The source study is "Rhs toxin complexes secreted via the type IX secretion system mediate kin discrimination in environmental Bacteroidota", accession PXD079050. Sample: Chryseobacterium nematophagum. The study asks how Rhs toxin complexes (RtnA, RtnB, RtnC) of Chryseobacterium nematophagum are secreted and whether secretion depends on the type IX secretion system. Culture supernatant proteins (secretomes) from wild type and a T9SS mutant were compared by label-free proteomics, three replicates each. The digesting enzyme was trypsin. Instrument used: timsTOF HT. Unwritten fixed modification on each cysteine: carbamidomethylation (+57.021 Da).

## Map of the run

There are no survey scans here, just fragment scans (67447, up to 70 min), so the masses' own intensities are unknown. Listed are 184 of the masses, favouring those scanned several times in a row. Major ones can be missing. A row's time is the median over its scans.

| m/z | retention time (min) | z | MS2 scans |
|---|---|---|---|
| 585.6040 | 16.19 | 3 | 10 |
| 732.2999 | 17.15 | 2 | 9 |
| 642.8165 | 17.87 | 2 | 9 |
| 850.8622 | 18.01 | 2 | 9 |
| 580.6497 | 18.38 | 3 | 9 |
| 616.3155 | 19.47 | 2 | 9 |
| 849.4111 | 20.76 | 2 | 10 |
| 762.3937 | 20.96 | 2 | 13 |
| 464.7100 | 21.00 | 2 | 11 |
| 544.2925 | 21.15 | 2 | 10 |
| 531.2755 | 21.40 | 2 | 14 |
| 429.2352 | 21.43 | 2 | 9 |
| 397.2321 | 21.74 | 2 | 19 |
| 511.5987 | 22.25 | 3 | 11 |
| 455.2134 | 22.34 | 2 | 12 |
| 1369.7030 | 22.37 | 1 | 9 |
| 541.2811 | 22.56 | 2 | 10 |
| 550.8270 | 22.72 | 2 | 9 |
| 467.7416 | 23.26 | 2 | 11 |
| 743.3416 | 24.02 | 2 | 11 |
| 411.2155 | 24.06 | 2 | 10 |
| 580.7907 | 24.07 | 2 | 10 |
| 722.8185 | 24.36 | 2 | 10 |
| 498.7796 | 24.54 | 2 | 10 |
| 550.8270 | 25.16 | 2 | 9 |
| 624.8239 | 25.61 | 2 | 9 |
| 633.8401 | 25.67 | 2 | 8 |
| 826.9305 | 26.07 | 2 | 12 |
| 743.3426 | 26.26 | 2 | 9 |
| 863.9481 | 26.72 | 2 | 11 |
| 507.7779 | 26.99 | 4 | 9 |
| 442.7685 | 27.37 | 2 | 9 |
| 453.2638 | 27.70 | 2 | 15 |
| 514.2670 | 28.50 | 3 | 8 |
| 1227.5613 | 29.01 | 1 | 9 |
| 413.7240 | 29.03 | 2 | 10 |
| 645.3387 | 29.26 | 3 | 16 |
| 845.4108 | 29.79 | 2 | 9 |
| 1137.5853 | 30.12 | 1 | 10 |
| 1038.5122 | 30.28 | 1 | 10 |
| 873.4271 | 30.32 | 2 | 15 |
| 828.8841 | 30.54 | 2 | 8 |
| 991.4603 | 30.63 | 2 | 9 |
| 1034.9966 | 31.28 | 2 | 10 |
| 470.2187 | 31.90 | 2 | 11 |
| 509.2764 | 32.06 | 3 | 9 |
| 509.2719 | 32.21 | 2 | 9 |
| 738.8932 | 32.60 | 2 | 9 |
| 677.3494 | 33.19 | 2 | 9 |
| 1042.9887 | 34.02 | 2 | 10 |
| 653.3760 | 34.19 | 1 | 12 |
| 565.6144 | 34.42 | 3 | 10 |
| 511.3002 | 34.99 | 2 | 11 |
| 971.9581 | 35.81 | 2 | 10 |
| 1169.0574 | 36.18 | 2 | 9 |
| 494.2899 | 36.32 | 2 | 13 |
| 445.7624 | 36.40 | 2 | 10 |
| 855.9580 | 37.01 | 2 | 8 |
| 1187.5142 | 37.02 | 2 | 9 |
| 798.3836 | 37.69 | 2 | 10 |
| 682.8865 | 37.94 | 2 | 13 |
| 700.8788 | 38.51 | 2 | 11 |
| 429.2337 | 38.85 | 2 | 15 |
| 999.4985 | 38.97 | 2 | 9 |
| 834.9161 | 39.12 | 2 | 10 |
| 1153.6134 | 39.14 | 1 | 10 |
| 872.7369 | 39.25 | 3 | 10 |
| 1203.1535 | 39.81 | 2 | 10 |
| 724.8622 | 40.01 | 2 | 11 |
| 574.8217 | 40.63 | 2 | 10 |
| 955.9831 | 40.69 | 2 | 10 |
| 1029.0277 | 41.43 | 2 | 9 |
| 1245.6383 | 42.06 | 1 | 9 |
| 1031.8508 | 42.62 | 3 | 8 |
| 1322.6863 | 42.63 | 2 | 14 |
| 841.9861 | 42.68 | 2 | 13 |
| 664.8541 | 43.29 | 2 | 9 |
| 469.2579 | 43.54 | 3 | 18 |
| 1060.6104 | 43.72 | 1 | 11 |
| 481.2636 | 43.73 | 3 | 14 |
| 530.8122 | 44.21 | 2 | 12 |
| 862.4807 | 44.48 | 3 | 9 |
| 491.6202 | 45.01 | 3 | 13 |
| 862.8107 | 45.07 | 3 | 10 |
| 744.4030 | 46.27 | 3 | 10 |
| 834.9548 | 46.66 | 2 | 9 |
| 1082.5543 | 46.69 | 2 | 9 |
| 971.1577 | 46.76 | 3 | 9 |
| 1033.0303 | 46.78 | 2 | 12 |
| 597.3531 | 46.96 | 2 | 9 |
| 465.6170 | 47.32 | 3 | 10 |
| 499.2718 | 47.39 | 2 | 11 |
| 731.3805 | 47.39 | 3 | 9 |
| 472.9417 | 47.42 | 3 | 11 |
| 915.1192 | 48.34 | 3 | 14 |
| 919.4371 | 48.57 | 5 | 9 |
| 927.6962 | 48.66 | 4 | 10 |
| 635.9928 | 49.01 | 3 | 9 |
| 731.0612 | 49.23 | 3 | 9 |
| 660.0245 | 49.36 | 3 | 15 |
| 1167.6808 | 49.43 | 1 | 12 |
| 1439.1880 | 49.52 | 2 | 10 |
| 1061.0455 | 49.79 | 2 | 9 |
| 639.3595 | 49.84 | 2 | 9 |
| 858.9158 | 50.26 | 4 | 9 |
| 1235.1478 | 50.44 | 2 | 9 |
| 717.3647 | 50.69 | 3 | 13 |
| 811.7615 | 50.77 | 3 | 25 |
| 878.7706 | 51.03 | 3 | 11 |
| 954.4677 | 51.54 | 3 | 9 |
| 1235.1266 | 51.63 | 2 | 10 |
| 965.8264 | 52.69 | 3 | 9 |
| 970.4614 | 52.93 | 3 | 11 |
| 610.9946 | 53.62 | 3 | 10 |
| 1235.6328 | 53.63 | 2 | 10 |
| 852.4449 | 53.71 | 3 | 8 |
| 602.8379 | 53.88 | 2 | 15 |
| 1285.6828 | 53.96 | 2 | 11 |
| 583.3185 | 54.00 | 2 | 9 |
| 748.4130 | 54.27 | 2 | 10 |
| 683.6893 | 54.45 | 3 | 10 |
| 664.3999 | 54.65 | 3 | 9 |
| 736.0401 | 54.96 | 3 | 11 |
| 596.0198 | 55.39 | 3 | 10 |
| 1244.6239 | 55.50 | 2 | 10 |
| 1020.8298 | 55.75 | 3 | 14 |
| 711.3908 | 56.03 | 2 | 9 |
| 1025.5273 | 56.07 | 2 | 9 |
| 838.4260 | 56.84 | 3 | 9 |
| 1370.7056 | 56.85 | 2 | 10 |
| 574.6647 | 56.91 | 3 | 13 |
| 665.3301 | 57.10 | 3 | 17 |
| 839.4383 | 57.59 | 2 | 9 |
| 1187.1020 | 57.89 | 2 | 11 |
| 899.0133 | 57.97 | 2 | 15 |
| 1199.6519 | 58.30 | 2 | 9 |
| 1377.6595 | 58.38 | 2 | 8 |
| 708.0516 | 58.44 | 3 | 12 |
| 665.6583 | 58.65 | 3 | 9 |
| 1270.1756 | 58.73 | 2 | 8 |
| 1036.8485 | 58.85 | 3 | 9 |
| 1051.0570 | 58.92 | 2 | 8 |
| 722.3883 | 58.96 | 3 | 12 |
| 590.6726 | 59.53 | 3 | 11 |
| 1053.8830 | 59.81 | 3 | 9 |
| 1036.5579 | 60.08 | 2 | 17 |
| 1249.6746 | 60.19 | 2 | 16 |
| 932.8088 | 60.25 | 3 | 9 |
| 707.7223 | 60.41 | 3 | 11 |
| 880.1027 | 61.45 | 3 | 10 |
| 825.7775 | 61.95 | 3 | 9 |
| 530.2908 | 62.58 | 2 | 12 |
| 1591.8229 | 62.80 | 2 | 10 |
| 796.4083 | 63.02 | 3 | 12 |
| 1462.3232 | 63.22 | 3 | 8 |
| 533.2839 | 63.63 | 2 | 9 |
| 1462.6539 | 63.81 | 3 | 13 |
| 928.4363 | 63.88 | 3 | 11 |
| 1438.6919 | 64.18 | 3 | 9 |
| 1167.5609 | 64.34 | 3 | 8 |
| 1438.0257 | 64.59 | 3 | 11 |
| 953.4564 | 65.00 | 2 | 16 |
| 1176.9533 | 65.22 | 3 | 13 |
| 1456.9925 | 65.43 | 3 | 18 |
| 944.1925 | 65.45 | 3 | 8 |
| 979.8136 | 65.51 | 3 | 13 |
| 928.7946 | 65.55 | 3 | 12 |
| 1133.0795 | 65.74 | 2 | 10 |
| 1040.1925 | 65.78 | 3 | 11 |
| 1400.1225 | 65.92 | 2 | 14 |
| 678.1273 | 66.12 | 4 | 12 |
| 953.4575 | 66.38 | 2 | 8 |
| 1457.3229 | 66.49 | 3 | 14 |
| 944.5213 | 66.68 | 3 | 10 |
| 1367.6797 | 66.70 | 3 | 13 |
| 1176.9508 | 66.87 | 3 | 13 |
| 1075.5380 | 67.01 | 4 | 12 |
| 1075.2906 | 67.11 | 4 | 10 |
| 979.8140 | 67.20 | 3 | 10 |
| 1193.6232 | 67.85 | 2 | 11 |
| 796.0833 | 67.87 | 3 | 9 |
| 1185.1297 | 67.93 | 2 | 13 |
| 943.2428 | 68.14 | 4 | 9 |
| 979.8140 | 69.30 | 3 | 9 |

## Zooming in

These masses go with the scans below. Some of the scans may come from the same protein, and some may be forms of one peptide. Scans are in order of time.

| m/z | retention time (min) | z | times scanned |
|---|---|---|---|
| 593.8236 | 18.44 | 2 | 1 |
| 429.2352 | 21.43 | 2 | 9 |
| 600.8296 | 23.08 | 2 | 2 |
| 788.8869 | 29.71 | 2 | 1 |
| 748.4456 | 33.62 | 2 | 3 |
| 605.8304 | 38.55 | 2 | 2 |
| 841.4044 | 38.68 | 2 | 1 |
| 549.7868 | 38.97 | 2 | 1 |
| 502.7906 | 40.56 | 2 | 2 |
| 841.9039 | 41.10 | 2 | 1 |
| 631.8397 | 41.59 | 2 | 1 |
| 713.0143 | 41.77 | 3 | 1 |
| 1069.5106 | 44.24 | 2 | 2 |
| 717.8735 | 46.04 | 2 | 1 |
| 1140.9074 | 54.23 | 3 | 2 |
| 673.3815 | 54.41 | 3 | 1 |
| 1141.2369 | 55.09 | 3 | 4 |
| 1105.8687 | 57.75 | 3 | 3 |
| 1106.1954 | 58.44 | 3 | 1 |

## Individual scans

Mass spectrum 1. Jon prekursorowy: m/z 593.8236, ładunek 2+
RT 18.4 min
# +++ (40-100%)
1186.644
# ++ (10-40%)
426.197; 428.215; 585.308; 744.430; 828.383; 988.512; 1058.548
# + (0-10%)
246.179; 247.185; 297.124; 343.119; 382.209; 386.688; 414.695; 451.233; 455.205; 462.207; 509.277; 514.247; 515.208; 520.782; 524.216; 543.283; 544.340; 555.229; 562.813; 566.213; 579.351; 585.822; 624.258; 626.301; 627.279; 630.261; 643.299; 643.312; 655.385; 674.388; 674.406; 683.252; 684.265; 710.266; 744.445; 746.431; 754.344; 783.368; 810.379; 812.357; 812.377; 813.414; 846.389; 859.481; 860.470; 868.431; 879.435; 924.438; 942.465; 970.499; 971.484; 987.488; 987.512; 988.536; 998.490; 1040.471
What each peak is: y2 (246.18) | y5 (544.34) | y7 (744.43) | y9 (987.51) | y10 (1058.55) | b6 (643.30) | b8 (828.38) | b8^2 (414.70) | b10^2 (520.78) | y9-NH3 (970.50) | b4-NH3 (426.20) | b7-NH3 (754.34) | b8-H2O (810.38) | b9-NH3 (924.44) | precursor-NH3^2 (585.31) | precursor (1186.64) | internal Q[Deamidated]QGI (428.22)
Likeliest peptide: KAENAQ[Deamidated]QGIVK
Confidence in the match: 0.95

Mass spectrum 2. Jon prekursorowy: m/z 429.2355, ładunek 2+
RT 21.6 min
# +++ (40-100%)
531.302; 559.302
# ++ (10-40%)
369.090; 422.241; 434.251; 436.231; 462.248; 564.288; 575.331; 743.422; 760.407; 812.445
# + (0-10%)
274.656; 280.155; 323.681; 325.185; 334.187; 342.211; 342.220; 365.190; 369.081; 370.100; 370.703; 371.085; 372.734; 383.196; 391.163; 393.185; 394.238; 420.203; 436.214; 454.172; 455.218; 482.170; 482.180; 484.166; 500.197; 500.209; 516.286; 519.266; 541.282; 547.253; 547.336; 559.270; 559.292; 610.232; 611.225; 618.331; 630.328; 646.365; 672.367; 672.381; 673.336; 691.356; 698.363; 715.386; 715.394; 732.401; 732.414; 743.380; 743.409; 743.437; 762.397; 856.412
What each peak is: y3 (422.24) | y4 (559.30) | y4^2 (280.16) | y5 (672.38) | y6 (743.42) | b4 (436.23)
Likeliest peptide: NAIHKM[Oxidation]K
Confidence in the match: 0.90

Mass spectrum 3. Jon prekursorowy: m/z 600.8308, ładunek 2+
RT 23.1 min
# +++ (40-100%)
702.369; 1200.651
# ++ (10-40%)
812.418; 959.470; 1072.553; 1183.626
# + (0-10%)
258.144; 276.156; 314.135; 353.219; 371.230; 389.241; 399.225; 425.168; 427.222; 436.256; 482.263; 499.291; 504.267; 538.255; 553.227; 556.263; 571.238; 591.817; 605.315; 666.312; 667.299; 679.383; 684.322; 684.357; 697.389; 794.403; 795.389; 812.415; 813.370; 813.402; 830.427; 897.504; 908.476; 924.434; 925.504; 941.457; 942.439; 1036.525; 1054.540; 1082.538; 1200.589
What each peak is: nothing assigned
Likeliest peptide: no confident match

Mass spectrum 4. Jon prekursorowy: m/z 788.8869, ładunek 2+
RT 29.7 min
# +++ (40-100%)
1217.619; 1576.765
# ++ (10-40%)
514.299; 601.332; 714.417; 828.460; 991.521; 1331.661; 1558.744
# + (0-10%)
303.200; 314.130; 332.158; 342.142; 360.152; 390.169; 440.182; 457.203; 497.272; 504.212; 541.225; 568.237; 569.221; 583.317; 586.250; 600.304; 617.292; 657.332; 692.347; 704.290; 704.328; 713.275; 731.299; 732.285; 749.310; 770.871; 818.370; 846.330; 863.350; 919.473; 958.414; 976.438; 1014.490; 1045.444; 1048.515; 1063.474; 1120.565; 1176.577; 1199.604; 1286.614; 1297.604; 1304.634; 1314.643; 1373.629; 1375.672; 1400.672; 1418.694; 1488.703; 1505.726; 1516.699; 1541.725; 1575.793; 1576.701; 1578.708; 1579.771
What each peak is: y3 (303.20) | y5 (514.30) | y6 (601.33) | y7 (714.42) | y8 (828.46) | y9 (991.52) | y10 (1120.57) | y11 (1217.62) | y12 (1331.66) | y13 (1418.69) | y14 (1505.73) | b4 (360.15) | b5 (457.20) | b6 (586.25) | b7 (749.31) | b8 (863.35) | b9 (976.44) | b10 (1063.47) | b13 (1373.63) | y5-NH3 (497.27) | y6-H2O (583.32) | y11-H2O (1199.60) | y11-H2O^2 (600.30) | y12-NH3 (1314.64) | y12-H2O^2 (657.33) | y13-H2O (1400.67) | y14-NH3 (1488.70) | b4-H2O (342.14) | b5-NH3 (440.18) | b6-H2O (568.24) | b6-NH3 (569.22) | b7-H2O (731.30) | b7-NH3 (732.29) | b8-NH3 (846.33) | a4 (332.16) | precursor (1576.77) | internal PEY (390.17) | internal NPEY (504.21) | internal PEYNL (617.29) | internal PEYNLS (704.33)
Likeliest peptide: ASSNPEYNLSPNVGK
Confidence in the match: 0.99

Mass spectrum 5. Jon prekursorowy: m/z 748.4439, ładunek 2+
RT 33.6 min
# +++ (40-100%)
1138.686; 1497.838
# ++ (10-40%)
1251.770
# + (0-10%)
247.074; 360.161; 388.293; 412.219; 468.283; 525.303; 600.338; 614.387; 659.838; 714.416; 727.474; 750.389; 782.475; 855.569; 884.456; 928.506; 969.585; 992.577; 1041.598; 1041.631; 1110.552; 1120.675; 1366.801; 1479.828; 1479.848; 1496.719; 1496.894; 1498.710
What each peak is: y6 (714.42) | y8 (928.51) | y9 (1041.60) | b7 (782.48) | y5-NH3 (600.34)
Likeliest peptide: KNVILVDPQQTIK
Confidence in the match: 0.90
Another precursor seems to contribute: MDIPADKIPELKK, 2+, precursor 749.42. Ions: b2 (247.07) | b3 (360.16) | y3 (388.29) | y5 (614.39) | y6 (727.47) | y7 (855.57) | b8 (884.46) | y9 (1041.63) | b10 (1110.55) | y10 (1138.69) | y11 (1251.77) | y12 (1366.80)

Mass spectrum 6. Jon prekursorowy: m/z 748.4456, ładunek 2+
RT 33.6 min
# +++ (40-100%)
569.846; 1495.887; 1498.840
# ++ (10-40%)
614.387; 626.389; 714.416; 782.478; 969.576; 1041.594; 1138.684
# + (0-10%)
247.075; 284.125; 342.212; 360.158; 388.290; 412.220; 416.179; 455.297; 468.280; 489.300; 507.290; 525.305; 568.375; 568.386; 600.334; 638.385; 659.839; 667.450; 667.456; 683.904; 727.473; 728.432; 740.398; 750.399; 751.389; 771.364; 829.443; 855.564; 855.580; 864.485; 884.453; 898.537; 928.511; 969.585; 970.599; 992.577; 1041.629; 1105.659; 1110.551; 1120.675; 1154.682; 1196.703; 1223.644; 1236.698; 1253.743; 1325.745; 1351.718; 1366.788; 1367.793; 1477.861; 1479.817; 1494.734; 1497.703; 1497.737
The same precursor as scan 5 and at about the same time. Shared peaks include scan 5's b7, y6, y8 and y9.
What each peak is: y4 (489.30) | y6 (714.42) | y7 (829.44) | y8 (928.51) | y9 (1041.59) | y10 (1154.68) | y11 (1253.74) | y12 (1367.79) | b3 (342.21) | b4 (455.30) | b5 (568.39) | b6 (667.45) | b7 (782.48) | b11 (1236.70) | y5-NH3 (600.33) | precursor (1495.89)
Likeliest peptide: KNVILVDPQQTIK
Confidence in the match: 0.99
Another precursor seems to contribute: MDIPADKIPELKK, 2+, precursor 749.42. Ions: b2 (247.08) | b3 (360.16) | y3 (388.29) | y5 (614.39) | y6 (727.47) | y7 (855.56) | b8 (884.45) | y8 (970.60) | y9 (1041.63) | b10 (1110.55) | y10 (1138.68) | y12 (1366.79)

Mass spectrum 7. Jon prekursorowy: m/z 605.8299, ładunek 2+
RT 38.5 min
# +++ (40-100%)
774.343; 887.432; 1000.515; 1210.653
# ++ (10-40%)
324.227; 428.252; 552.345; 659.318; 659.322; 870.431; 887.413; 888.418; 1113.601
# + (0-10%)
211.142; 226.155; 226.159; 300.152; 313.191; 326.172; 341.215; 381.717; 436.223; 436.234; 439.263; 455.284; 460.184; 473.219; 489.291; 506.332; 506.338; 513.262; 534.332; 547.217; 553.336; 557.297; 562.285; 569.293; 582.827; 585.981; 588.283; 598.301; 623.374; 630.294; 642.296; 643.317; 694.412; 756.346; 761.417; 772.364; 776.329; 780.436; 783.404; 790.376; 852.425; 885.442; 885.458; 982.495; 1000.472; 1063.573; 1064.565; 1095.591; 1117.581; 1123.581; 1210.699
What each peak is: y3 (341.22) | y4 (428.25) | y5 (588.28) | y6 (659.32) | y7 (774.34) | y8 (887.43) | y9 (1000.52) | y10 (1113.60) | y10^2 (557.30) | b2 (211.14) | b3 (324.23) | b5 (552.35) | b6 (623.37) | b7 (783.40) | b8 (870.43) | b10 (1095.59) | y2-H2O (226.16) | y6-NH3 (642.30) | y7-H2O (756.35) | y9-H2O (982.50) | b5-H2O (534.33) | b8-H2O (852.43) | precursor (1210.65) | internal LLLD (455.28) | internal LDAC (460.18) | internal CSPK (473.22)
Likeliest peptide: PLLLDACSPKP
Confidence in the match: 0.99

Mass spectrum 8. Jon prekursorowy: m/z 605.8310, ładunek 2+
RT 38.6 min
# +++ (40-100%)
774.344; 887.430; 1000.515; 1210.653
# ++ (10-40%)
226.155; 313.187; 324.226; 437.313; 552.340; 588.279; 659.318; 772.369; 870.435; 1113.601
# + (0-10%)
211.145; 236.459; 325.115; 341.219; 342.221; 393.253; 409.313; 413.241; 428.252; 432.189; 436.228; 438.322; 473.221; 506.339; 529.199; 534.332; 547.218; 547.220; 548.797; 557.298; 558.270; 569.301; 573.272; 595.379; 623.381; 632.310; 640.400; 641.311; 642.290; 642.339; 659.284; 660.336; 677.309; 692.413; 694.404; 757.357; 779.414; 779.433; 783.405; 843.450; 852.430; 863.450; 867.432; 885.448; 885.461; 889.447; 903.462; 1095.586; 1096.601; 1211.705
The same precursor as scan 7 and at about the same time. Shared peaks include that scan's y4, y5, y6, y7, y8, y9, y10 and y10^2.
What each peak is: y3 (341.22) | y4 (428.25) | y5 (588.28) | y6 (659.32) | y7 (774.34) | y8 (887.43) | y9 (1000.52) | y10 (1113.60) | y10^2 (557.30) | b2 (211.15) | b3 (324.23) | b4 (437.31) | b5 (552.34) | b6 (623.38) | b7 (783.41) | b8 (870.44) | b10 (1095.59) | y2-H2O (226.16) | y6-H2O (641.31) | y6-NH3 (642.29) | y10-NH3^2 (548.80) | b5-H2O (534.33) | b8-H2O (852.43) | a6 (595.38) | precursor (1210.65) | internal SPK (313.19) | internal LLDA (413.24) | internal CSPK (473.22)
Likeliest peptide: PLLLDACSPKP
Confidence in the match: 0.99

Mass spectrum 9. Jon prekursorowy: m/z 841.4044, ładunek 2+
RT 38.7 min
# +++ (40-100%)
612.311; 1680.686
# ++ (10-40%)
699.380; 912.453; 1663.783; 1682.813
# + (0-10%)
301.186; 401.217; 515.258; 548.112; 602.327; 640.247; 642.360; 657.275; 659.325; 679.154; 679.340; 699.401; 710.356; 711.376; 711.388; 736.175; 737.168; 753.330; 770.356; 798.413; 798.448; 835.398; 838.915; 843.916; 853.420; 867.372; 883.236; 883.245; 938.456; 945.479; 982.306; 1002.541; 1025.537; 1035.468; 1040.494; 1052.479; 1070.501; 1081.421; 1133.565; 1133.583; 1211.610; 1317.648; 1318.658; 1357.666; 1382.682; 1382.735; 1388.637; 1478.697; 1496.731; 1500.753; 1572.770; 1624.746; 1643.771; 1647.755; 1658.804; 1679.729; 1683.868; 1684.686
What each peak is: y3 (401.22) | y4 (515.26) | y5 (612.31) | y6 (711.38) | y7 (798.41) | y8 (912.45) | y9 (1025.54) | y10 (1211.61) | y12 (1382.68) | y13 (1496.73) | b6 (657.28) | b7 (770.36) | b10 (1070.50) | b6-NH3 (640.25) | b7-NH3 (753.33) | b8-NH3 (867.37)
Likeliest peptide: NANGNWLNSVPNPER
Confidence in the match: 0.99

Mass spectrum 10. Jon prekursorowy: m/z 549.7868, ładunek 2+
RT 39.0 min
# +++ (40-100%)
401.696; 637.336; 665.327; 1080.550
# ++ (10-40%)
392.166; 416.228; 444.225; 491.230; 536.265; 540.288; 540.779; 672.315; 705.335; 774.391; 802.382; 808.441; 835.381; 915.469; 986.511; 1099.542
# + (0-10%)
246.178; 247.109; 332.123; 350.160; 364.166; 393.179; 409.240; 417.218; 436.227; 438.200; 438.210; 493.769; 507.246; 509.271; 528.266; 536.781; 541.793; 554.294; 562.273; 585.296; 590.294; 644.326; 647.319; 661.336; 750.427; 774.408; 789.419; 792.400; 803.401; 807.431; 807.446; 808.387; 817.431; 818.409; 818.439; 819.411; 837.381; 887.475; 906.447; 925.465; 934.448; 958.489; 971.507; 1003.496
What each peak is: y2 (246.18) | y3 (409.24) | y4 (540.29) | y5 (637.34) | y6 (750.43) | y7 (807.45) | b3-NH3 (332.12) | b4-H2O (444.23) | b6-H2O (672.32) | b7-H2O (835.38) | b8-H2O (934.45) | precursor-H2O^2 (540.78) | internal PMY (392.17) | internal PMYV (491.23)
Likeliest peptide: QYGLPMYVK
Confidence in the match: 0.99

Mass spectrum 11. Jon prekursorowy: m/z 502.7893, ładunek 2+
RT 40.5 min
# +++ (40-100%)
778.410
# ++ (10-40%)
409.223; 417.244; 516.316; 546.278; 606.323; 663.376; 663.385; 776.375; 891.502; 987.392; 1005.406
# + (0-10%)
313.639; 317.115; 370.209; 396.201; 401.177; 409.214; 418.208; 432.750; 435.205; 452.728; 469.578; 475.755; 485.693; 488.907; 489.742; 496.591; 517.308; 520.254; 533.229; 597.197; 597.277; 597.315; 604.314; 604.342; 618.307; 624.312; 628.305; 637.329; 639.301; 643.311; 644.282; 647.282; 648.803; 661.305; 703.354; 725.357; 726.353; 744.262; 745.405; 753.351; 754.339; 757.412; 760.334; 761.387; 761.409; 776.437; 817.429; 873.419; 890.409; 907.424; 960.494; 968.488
What each peak is: y4 (417.24) | y5 (516.32) | y6 (663.39) | y7 (778.41) | y8 (891.50) | y7-NH3 (761.39) | internal VGNV (370.21) | internal FVGN (418.21)
Likeliest peptide: LIDFVGNVK
Confidence in the match: 0.99

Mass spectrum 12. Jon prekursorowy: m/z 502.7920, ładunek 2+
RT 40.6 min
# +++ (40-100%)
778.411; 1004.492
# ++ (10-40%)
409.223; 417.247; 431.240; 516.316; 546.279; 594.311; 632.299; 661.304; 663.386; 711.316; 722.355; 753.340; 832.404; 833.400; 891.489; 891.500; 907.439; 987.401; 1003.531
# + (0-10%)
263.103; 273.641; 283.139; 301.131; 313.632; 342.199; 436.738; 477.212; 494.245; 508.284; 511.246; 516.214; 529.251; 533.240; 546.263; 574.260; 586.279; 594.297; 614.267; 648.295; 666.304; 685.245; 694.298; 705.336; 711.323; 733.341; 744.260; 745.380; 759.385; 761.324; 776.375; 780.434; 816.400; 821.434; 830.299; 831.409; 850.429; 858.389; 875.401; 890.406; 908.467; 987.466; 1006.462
Same precursor as scan 11 and at about the same time. Shared peaks include that scan's y4, y5, y6, y7 and y8.
What each peak is: y4 (417.25) | y5 (516.32) | y6 (663.39) | y7 (778.41) | y8 (891.49) | b3 (342.20)
Likeliest peptide: LIDFVGNVK
Confidence in the match: 0.99

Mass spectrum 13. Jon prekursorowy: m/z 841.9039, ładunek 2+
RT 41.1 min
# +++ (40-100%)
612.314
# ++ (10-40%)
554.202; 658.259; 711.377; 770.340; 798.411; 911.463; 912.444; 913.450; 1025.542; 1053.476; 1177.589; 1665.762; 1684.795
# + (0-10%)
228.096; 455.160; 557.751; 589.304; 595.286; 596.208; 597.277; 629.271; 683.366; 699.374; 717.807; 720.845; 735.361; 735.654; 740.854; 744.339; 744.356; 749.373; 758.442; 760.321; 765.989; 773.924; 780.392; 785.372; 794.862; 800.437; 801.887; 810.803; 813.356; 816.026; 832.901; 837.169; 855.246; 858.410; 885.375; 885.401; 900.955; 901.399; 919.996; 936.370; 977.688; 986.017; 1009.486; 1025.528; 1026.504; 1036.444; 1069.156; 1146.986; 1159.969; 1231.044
Against scan 9, this peptide measures about 1.00 Da heavier. The peaks in common include scan 9's y5, y6, y7, y8 and y9. Moved by the same mass: that scan's b6 to 658.26.
What each peak is: y5 (612.31) | y6 (711.38) | y7 (798.41) | y8 (912.44) | y9 (1025.54) | b6 (658.26) | b8 (885.38) | y5-NH3 (595.29) | y7-H2O (780.39) | y13-NH3^2 (740.85) | b5-NH3 (455.16) | b10-H2O (1053.48) | precursor-H2O^2 (832.90) | y8 iso1 (913.45)
Likeliest peptide: NAN[Deamidated]GNWLNSVPNPER
Confidence in the match: 0.55
Runners-up: N[Deamidated]ANGNWLNSVPNPER, probability 0.20; NANGN[Deamidated]WLNSVPNPER, probability 0.10
The fragments leave the site open.

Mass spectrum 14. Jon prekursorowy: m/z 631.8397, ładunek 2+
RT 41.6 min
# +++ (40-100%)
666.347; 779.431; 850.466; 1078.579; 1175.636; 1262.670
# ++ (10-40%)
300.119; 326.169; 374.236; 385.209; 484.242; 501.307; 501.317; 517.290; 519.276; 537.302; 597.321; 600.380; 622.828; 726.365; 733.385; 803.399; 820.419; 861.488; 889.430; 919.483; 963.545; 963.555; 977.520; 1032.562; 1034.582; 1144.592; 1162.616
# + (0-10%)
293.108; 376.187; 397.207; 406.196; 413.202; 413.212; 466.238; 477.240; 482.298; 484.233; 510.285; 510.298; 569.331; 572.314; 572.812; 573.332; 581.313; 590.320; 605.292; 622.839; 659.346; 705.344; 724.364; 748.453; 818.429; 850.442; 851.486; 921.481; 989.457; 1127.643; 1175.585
What each peak is: y3 (374.24) | y5 (590.32) | y9 (1078.58) | y10 (1175.64) | b8 (889.43) | y5-H2O (572.31) | precursor-H2O^2 (622.83) | precursor (1262.67)
Likeliest peptide: SPFDIIESINK
Confidence in the match: 0.75
Runners-up: SPDFIIESINK, probability 0.15
The order of two neighbouring residues is in doubt.

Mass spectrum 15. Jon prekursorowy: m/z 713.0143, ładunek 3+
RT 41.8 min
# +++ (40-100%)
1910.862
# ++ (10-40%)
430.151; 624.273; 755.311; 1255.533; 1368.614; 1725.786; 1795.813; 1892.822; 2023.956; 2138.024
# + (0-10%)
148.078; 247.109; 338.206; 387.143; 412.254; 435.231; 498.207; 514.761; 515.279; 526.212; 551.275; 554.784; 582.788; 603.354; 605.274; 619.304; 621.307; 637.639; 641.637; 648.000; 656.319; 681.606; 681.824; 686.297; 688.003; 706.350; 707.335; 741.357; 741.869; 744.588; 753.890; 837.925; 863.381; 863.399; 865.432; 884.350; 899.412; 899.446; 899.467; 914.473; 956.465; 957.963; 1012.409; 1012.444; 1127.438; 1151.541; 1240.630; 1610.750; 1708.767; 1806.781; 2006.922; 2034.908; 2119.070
What each peak is: y5 (624.27) | y6 (755.31) | y7 (884.35) | y8 (1012.41) | y9 (1127.44) | y10 (1255.53) | y11 (1368.61) | y12^2 (741.36) | y13 (1610.75) | y14 (1725.79) | y14^2 (863.40) | y16 (1910.86) | y17 (2023.96) | b4 (412.25) | b6 (656.32) | y8-NH3^2 (498.21) | y14-NH3 (1708.77) | y16-H2O (1892.82) | y17-NH3 (2006.92) | precursor-NH3^3 (707.34)
Likeliest peptide: ILNADEIIKDQEMYDGNR
Confidence in the match: 0.99

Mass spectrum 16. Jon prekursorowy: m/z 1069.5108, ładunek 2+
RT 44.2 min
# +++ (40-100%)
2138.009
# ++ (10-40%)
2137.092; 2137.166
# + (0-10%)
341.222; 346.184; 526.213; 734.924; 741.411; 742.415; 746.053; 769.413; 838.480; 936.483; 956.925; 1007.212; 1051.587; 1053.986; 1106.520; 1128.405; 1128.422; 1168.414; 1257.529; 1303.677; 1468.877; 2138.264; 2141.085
What each peak is: y3 (346.18) | y9 (1128.42) | b3 (341.22) | b7 (769.41) | a7 (741.41) | precursor (2138.01)
Likeliest peptide: ILNADEIIKDQ[Deamidated]EMYDGNR
Confidence in the match: 0.50

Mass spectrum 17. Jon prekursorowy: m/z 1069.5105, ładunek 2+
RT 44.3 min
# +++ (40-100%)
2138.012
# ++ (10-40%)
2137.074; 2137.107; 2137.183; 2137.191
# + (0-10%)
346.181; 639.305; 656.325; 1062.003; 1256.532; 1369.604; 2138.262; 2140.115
What each peak is: y3 (346.18) | y10 (1256.53) | y11 (1369.60) | b6 (656.33) | b6-NH3 (639.31) | precursor (2138.01)
Likeliest peptide: ILNADEIIKDQ[Deamidated]EMYDGNR
Confidence in the match: 0.50

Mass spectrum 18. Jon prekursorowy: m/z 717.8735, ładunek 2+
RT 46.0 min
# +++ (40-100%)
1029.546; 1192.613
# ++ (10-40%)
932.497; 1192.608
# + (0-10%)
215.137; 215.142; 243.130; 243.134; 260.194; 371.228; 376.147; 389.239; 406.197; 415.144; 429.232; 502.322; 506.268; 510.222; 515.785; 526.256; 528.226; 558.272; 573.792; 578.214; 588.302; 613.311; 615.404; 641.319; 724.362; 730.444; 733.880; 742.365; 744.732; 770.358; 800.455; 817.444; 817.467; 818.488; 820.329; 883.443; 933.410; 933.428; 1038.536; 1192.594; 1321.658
What each peak is: nothing assigned
Likeliest peptide: unidentified

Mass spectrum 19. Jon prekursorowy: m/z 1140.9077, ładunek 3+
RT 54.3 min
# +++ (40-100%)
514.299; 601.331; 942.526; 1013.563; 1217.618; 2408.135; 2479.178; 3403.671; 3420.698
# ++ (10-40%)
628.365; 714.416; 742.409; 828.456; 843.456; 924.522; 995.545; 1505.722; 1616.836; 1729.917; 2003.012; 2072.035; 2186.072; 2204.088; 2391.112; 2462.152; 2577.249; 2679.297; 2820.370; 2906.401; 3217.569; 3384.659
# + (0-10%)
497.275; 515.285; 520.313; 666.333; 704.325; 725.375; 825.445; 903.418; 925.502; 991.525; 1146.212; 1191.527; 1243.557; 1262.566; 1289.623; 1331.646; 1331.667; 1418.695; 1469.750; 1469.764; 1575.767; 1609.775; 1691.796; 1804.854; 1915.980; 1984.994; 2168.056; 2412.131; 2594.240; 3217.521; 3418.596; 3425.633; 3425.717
Compared with scan 4, this peptide measures about 1843.94 Da heavier. The peaks in common include that scan's y6, y7, y8, y9, y11, y12, y13 and y14. Shifted by that mass: scan 4's b4 to 2204.09 (b22 here), b9 to 2820.37 (b27 here), b13 to 3217.57 (b31 here).
What each peak is: y5 (514.30) | y6 (601.33) | y7 (714.42) | y8 (828.46) | y9 (991.53) | y11 (1217.62) | y12 (1331.67) | y12^2 (666.33) | y13 (1418.70) | y14 (1505.72) | y16 (1691.80) | y17 (1804.85) | y23 (2408.14) | y24 (2479.18) | y25^2 (1289.62) | y26 (2679.30) | y28 (2906.40) | b5 (515.29) | b6 (628.37) | b7 (742.41) | b8 (843.46) | b9 (942.53) | b10 (1013.56) | b15 (1469.76) | b16 (1616.84) | b17 (1729.92) | b19 (1915.98) | b20 (2003.01) | b22 (2204.09) | b27 (2820.37) | b31 (3217.57) | y23-NH3 (2391.11) | y24-NH3 (2462.15) | y26-NH3^2 (1331.65) | b5-H2O (497.28) | b8-H2O (825.45) | b9-H2O (924.52) | b9-NH3 (925.50) | b10-H2O (995.55) | b20-H2O (1984.99) | b21-H2O (2072.04) | b22-H2O (2186.07) | precursor (3420.70) | internal PEYNLS (704.33)
Likeliest peptide: ISNSILNTVAPNSSAFIDASSNPEYNLSPNVGK
Confidence in the match: 0.99

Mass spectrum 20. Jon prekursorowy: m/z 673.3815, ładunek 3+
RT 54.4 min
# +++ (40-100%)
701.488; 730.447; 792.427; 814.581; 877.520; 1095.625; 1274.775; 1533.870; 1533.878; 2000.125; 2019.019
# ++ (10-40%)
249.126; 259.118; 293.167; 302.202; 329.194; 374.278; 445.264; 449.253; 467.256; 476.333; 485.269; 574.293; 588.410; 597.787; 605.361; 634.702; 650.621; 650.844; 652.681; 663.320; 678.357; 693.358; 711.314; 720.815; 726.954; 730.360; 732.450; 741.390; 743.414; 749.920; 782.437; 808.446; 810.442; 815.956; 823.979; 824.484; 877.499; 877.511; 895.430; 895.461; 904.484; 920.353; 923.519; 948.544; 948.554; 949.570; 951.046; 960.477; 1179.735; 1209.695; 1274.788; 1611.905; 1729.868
What each peak is: y3 (374.28) | y6 (730.45) | y7 (877.51) | y8 (948.55) | y9 (1095.63) | y13 (1533.87) | y14^2 (823.98) | b4 (485.27) | b7 (810.44) | b8 (923.52) | b4-H2O (467.26) | b6-H2O (693.36) | b7-H2O (792.43) | a7 (782.44) | y14^2 iso1 (824.48)
Likeliest peptide: ENKIPEVLFAFNEIVKK
Confidence in the match: 0.99

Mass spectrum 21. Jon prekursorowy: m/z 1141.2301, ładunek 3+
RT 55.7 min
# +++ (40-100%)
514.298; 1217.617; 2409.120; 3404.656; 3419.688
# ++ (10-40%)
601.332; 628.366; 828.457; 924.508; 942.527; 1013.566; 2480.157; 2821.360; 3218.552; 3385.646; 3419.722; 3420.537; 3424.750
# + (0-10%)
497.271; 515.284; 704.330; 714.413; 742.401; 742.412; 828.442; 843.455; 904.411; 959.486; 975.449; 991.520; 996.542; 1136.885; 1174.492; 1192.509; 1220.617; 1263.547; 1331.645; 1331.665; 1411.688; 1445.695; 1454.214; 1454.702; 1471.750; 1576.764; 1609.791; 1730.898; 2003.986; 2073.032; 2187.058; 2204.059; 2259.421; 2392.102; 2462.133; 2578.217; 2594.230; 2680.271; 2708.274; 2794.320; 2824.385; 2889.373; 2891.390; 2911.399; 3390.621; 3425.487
Relative to scan 19, the neutral mass is about 0.97 Da heavier. The peaks in common include scan 19's b10, y5, y6, y7, y8, y9, y11 and y12. Moved by the same mass: that scan's b17 to 1730.90, b20 to 2003.99, b27 to 2821.36, b31 to 3218.55, y23 to 2409.12.
What each peak is: y5 (514.30) | y6 (601.33) | y7 (714.41) | y8 (828.46) | y9 (991.52) | y11 (1217.62) | y12 (1331.67) | y15 (1576.76) | y23 (2409.12) | y24 (2480.16) | y26 (2680.27) | y27 (2794.32) | y28^2 (1454.21) | b5 (515.28) | b6 (628.37) | b7 (742.41) | b8 (843.46) | b9 (942.53) | b10 (1013.57) | b17 (1730.90) | b20 (2003.99) | b25 (2594.23) | b26 (2708.27) | b27 (2821.36) | b31 (3218.55) | y23-NH3 (2392.10) | y24-H2O (2462.13) | y26-H2O^2 (1331.65) | y28-H2O (2889.37) | y28-NH3^2 (1445.70) | b5-H2O (497.27) | b9-H2O (924.51) | b10-NH3 (996.54) | b21-H2O (2073.03) | b22-H2O (2187.06) | internal PEYNLS (704.33)
Likeliest peptide: ISNSILNTVAPN[Deamidated]SSAFIDASSNPEYNLSPNVGK
Confidence in the match: 0.85

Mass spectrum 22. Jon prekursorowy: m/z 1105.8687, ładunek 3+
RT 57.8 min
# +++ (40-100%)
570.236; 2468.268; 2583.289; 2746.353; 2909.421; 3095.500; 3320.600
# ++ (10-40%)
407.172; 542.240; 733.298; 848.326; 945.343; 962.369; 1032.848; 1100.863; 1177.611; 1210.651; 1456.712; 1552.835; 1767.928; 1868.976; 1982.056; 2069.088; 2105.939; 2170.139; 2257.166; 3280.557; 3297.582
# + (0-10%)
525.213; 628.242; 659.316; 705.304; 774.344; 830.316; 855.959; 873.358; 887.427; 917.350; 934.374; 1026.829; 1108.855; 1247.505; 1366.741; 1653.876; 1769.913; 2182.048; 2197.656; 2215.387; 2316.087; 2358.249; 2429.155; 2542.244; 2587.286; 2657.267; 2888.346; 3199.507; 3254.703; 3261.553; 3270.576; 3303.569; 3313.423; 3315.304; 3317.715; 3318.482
Relative to scan 8, this peptide measures about 2104.94 Da heavier. Shared peaks include that scan's y6, y7 and y8. Moved by the same mass: that scan's b2 to 2316.09 (b20 here), b3 to 2429.16 (b21 here), b4 to 2542.24 (b22 here), b5 to 2657.27 (b23 here), b7 to 2888.35 (b25 here).
What each peak is: y6 (659.32) | y7 (774.34) | y8 (887.43) | y11 (1210.65) | y12 (1366.74) | y13 (1552.84) | y14 (1653.88) | y15^2 (855.96) | y16 (1767.93) | y17 (1868.98) | y18 (1982.06) | y19 (2069.09) | y20 (2170.14) | y21 (2257.17) | y22^2 (1177.61) | y23 (2468.27) | y24 (2583.29) | y25 (2746.35) | y26 (2909.42) | y27 (3095.50) | b3 (407.17) | b4 (570.24) | b5 (733.30) | b6 (848.33) | b7 (962.37) | b10 (1247.51) | b18 (2105.94) | b20 (2316.09) | b21 (2429.16) | b22 (2542.24) | b23 (2657.27) | b25 (2888.35) | b6-H2O (830.32) | b7-NH3 (945.34) | a4 (542.24) | a5 (705.30) | a7 (934.37) | internal WYYD (628.24)
Likeliest peptide: GYWYYDNPSTSLTGGTWRPLLLDACSPKP
Confidence in the match: 0.99

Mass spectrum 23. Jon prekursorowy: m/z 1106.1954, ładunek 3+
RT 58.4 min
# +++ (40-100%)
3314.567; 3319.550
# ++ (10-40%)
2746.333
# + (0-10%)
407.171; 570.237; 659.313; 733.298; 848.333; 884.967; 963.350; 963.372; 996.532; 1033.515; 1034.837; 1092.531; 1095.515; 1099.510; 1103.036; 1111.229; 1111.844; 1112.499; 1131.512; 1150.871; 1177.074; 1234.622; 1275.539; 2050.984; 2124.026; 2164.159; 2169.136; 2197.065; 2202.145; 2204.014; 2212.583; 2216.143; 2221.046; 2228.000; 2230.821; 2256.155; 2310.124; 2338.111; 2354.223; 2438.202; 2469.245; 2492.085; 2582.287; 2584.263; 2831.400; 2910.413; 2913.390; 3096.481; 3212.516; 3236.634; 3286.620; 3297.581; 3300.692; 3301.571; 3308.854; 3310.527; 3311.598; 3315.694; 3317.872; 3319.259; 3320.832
Relative to scan 22, the neutral mass is about 0.98 Da heavier. The peaks in common include that scan's b3, b4, b5, b6 and y6. Shifted by that mass: scan 22's b7 to 963.35, y23 to 2469.25, y24 to 2584.26, y26 to 2910.41, y27 to 3096.48.
What each peak is: y6 (659.31) | y22 (2354.22) | y23 (2469.25) | y24 (2584.26) | y26 (2910.41) | y27 (3096.48) | b3 (407.17) | b4 (570.24) | b5 (733.30) | b6 (848.33) | b7 (963.35) | b19 (2204.01)
Likeliest peptide: GYWYYDN[Deamidated]PSTSLTGGTWRPLLLDACSPKP
Confidence in the match: 0.90

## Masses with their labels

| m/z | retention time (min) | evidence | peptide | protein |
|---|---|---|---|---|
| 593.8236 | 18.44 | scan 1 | KAENAQ[Deamidated]QGIVK | Beta-glucosidase (A0A3M7L715) |
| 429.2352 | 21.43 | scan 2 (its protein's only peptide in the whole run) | NAIHKM[Oxidation]K | Uncharacterized protein (A0A3M7TLQ4) (rests on one peptide) |
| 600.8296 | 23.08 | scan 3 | not assigned | - |
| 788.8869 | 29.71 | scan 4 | ASSNPEYNLSPNVGK | Uncharacterized protein (A0A3M7LAI7) |
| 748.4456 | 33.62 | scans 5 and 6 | KNVILVDPQQTIK | Organic solvent tolerance protein OstA (A0A3M7L8Z4) |
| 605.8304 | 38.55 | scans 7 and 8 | PLLLDACSPKP | Uncharacterized protein (A0A3M7LAI7) |
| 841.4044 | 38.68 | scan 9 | NANGNWLNSVPNPER | Extracellular endo-alpha-(1->5)-L-arabinanase C-terminal domain-containing protein (A0A3M7LEZ5) |
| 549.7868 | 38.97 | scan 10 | QYGLPMYVK | Beta-glucosidase (A0A3M7L715) |
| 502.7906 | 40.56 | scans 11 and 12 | LIDFVGNVK | Organic solvent tolerance protein OstA (A0A3M7L8Z4) |
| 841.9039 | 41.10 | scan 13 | NAN[Deamidated]GNWLNSVPNPER (site uncertain) | Extracellular endo-alpha-(1->5)-L-arabinanase C-terminal domain-containing protein (A0A3M7LEZ5) |
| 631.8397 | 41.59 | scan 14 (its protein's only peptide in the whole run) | SPFDIIESINK (uncertain) | Amino acid adenylation domain-containing protein (A0A3M7L7Q2), if the peptide is right (rests on one peptide) |
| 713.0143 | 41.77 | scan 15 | ILNADEIIKDQEMYDGNR | Organic solvent tolerance protein OstA (A0A3M7L8Z4) |
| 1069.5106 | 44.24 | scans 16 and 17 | ILNADEIIKDQ[Deamidated]EMYDGNR (uncertain) | Organic solvent tolerance protein OstA (A0A3M7L8Z4), if the peptide is right |
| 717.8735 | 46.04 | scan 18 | not assigned | - |
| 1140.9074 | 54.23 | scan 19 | ISNSILNTVAPNSSAFIDASSNPEYNLSPNVGK | Uncharacterized protein (A0A3M7LAI7) |
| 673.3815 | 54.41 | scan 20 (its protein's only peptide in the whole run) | ENKIPEVLFAFNEIVKK | dnaX (rests on one peptide) |
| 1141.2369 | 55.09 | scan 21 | ISNSILNTVAPN[Deamidated]SSAFIDASSNPEYNLSPNVGK | Uncharacterized protein (A0A3M7LAI7) |
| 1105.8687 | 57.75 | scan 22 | GYWYYDNPSTSLTGGTWRPLLLDACSPKP | Uncharacterized protein (A0A3M7LAI7) |
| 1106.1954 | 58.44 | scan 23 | GYWYYDN[Deamidated]PSTSLTGGTWRPLLLDACSPKP | Uncharacterized protein (A0A3M7LAI7) |

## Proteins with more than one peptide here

- Scans 1 and 10: 2 peptides of Beta-glucosidase (D1632_13005, A0A3M7L715). These scans cover residues 25-35 and 263-271 of its 462 residues.
- Scans 4, 7, 8, 19, 21, 22 and 23: 4 peptides of Uncharacterized protein (D1632_15970, A0A3M7LAI7). These scans cover residues 28-60 and 116-144 of its 144 residues.
- Scans 5, 6, 11, 12 and 15: 3 peptides of Organic solvent tolerance protein OstA (D1632_06260, A0A3M7L8Z4). These scans cover residues 50-67, 130-142 and 183-191 of its 581 residues. Scans 16 and 17 may belong here too.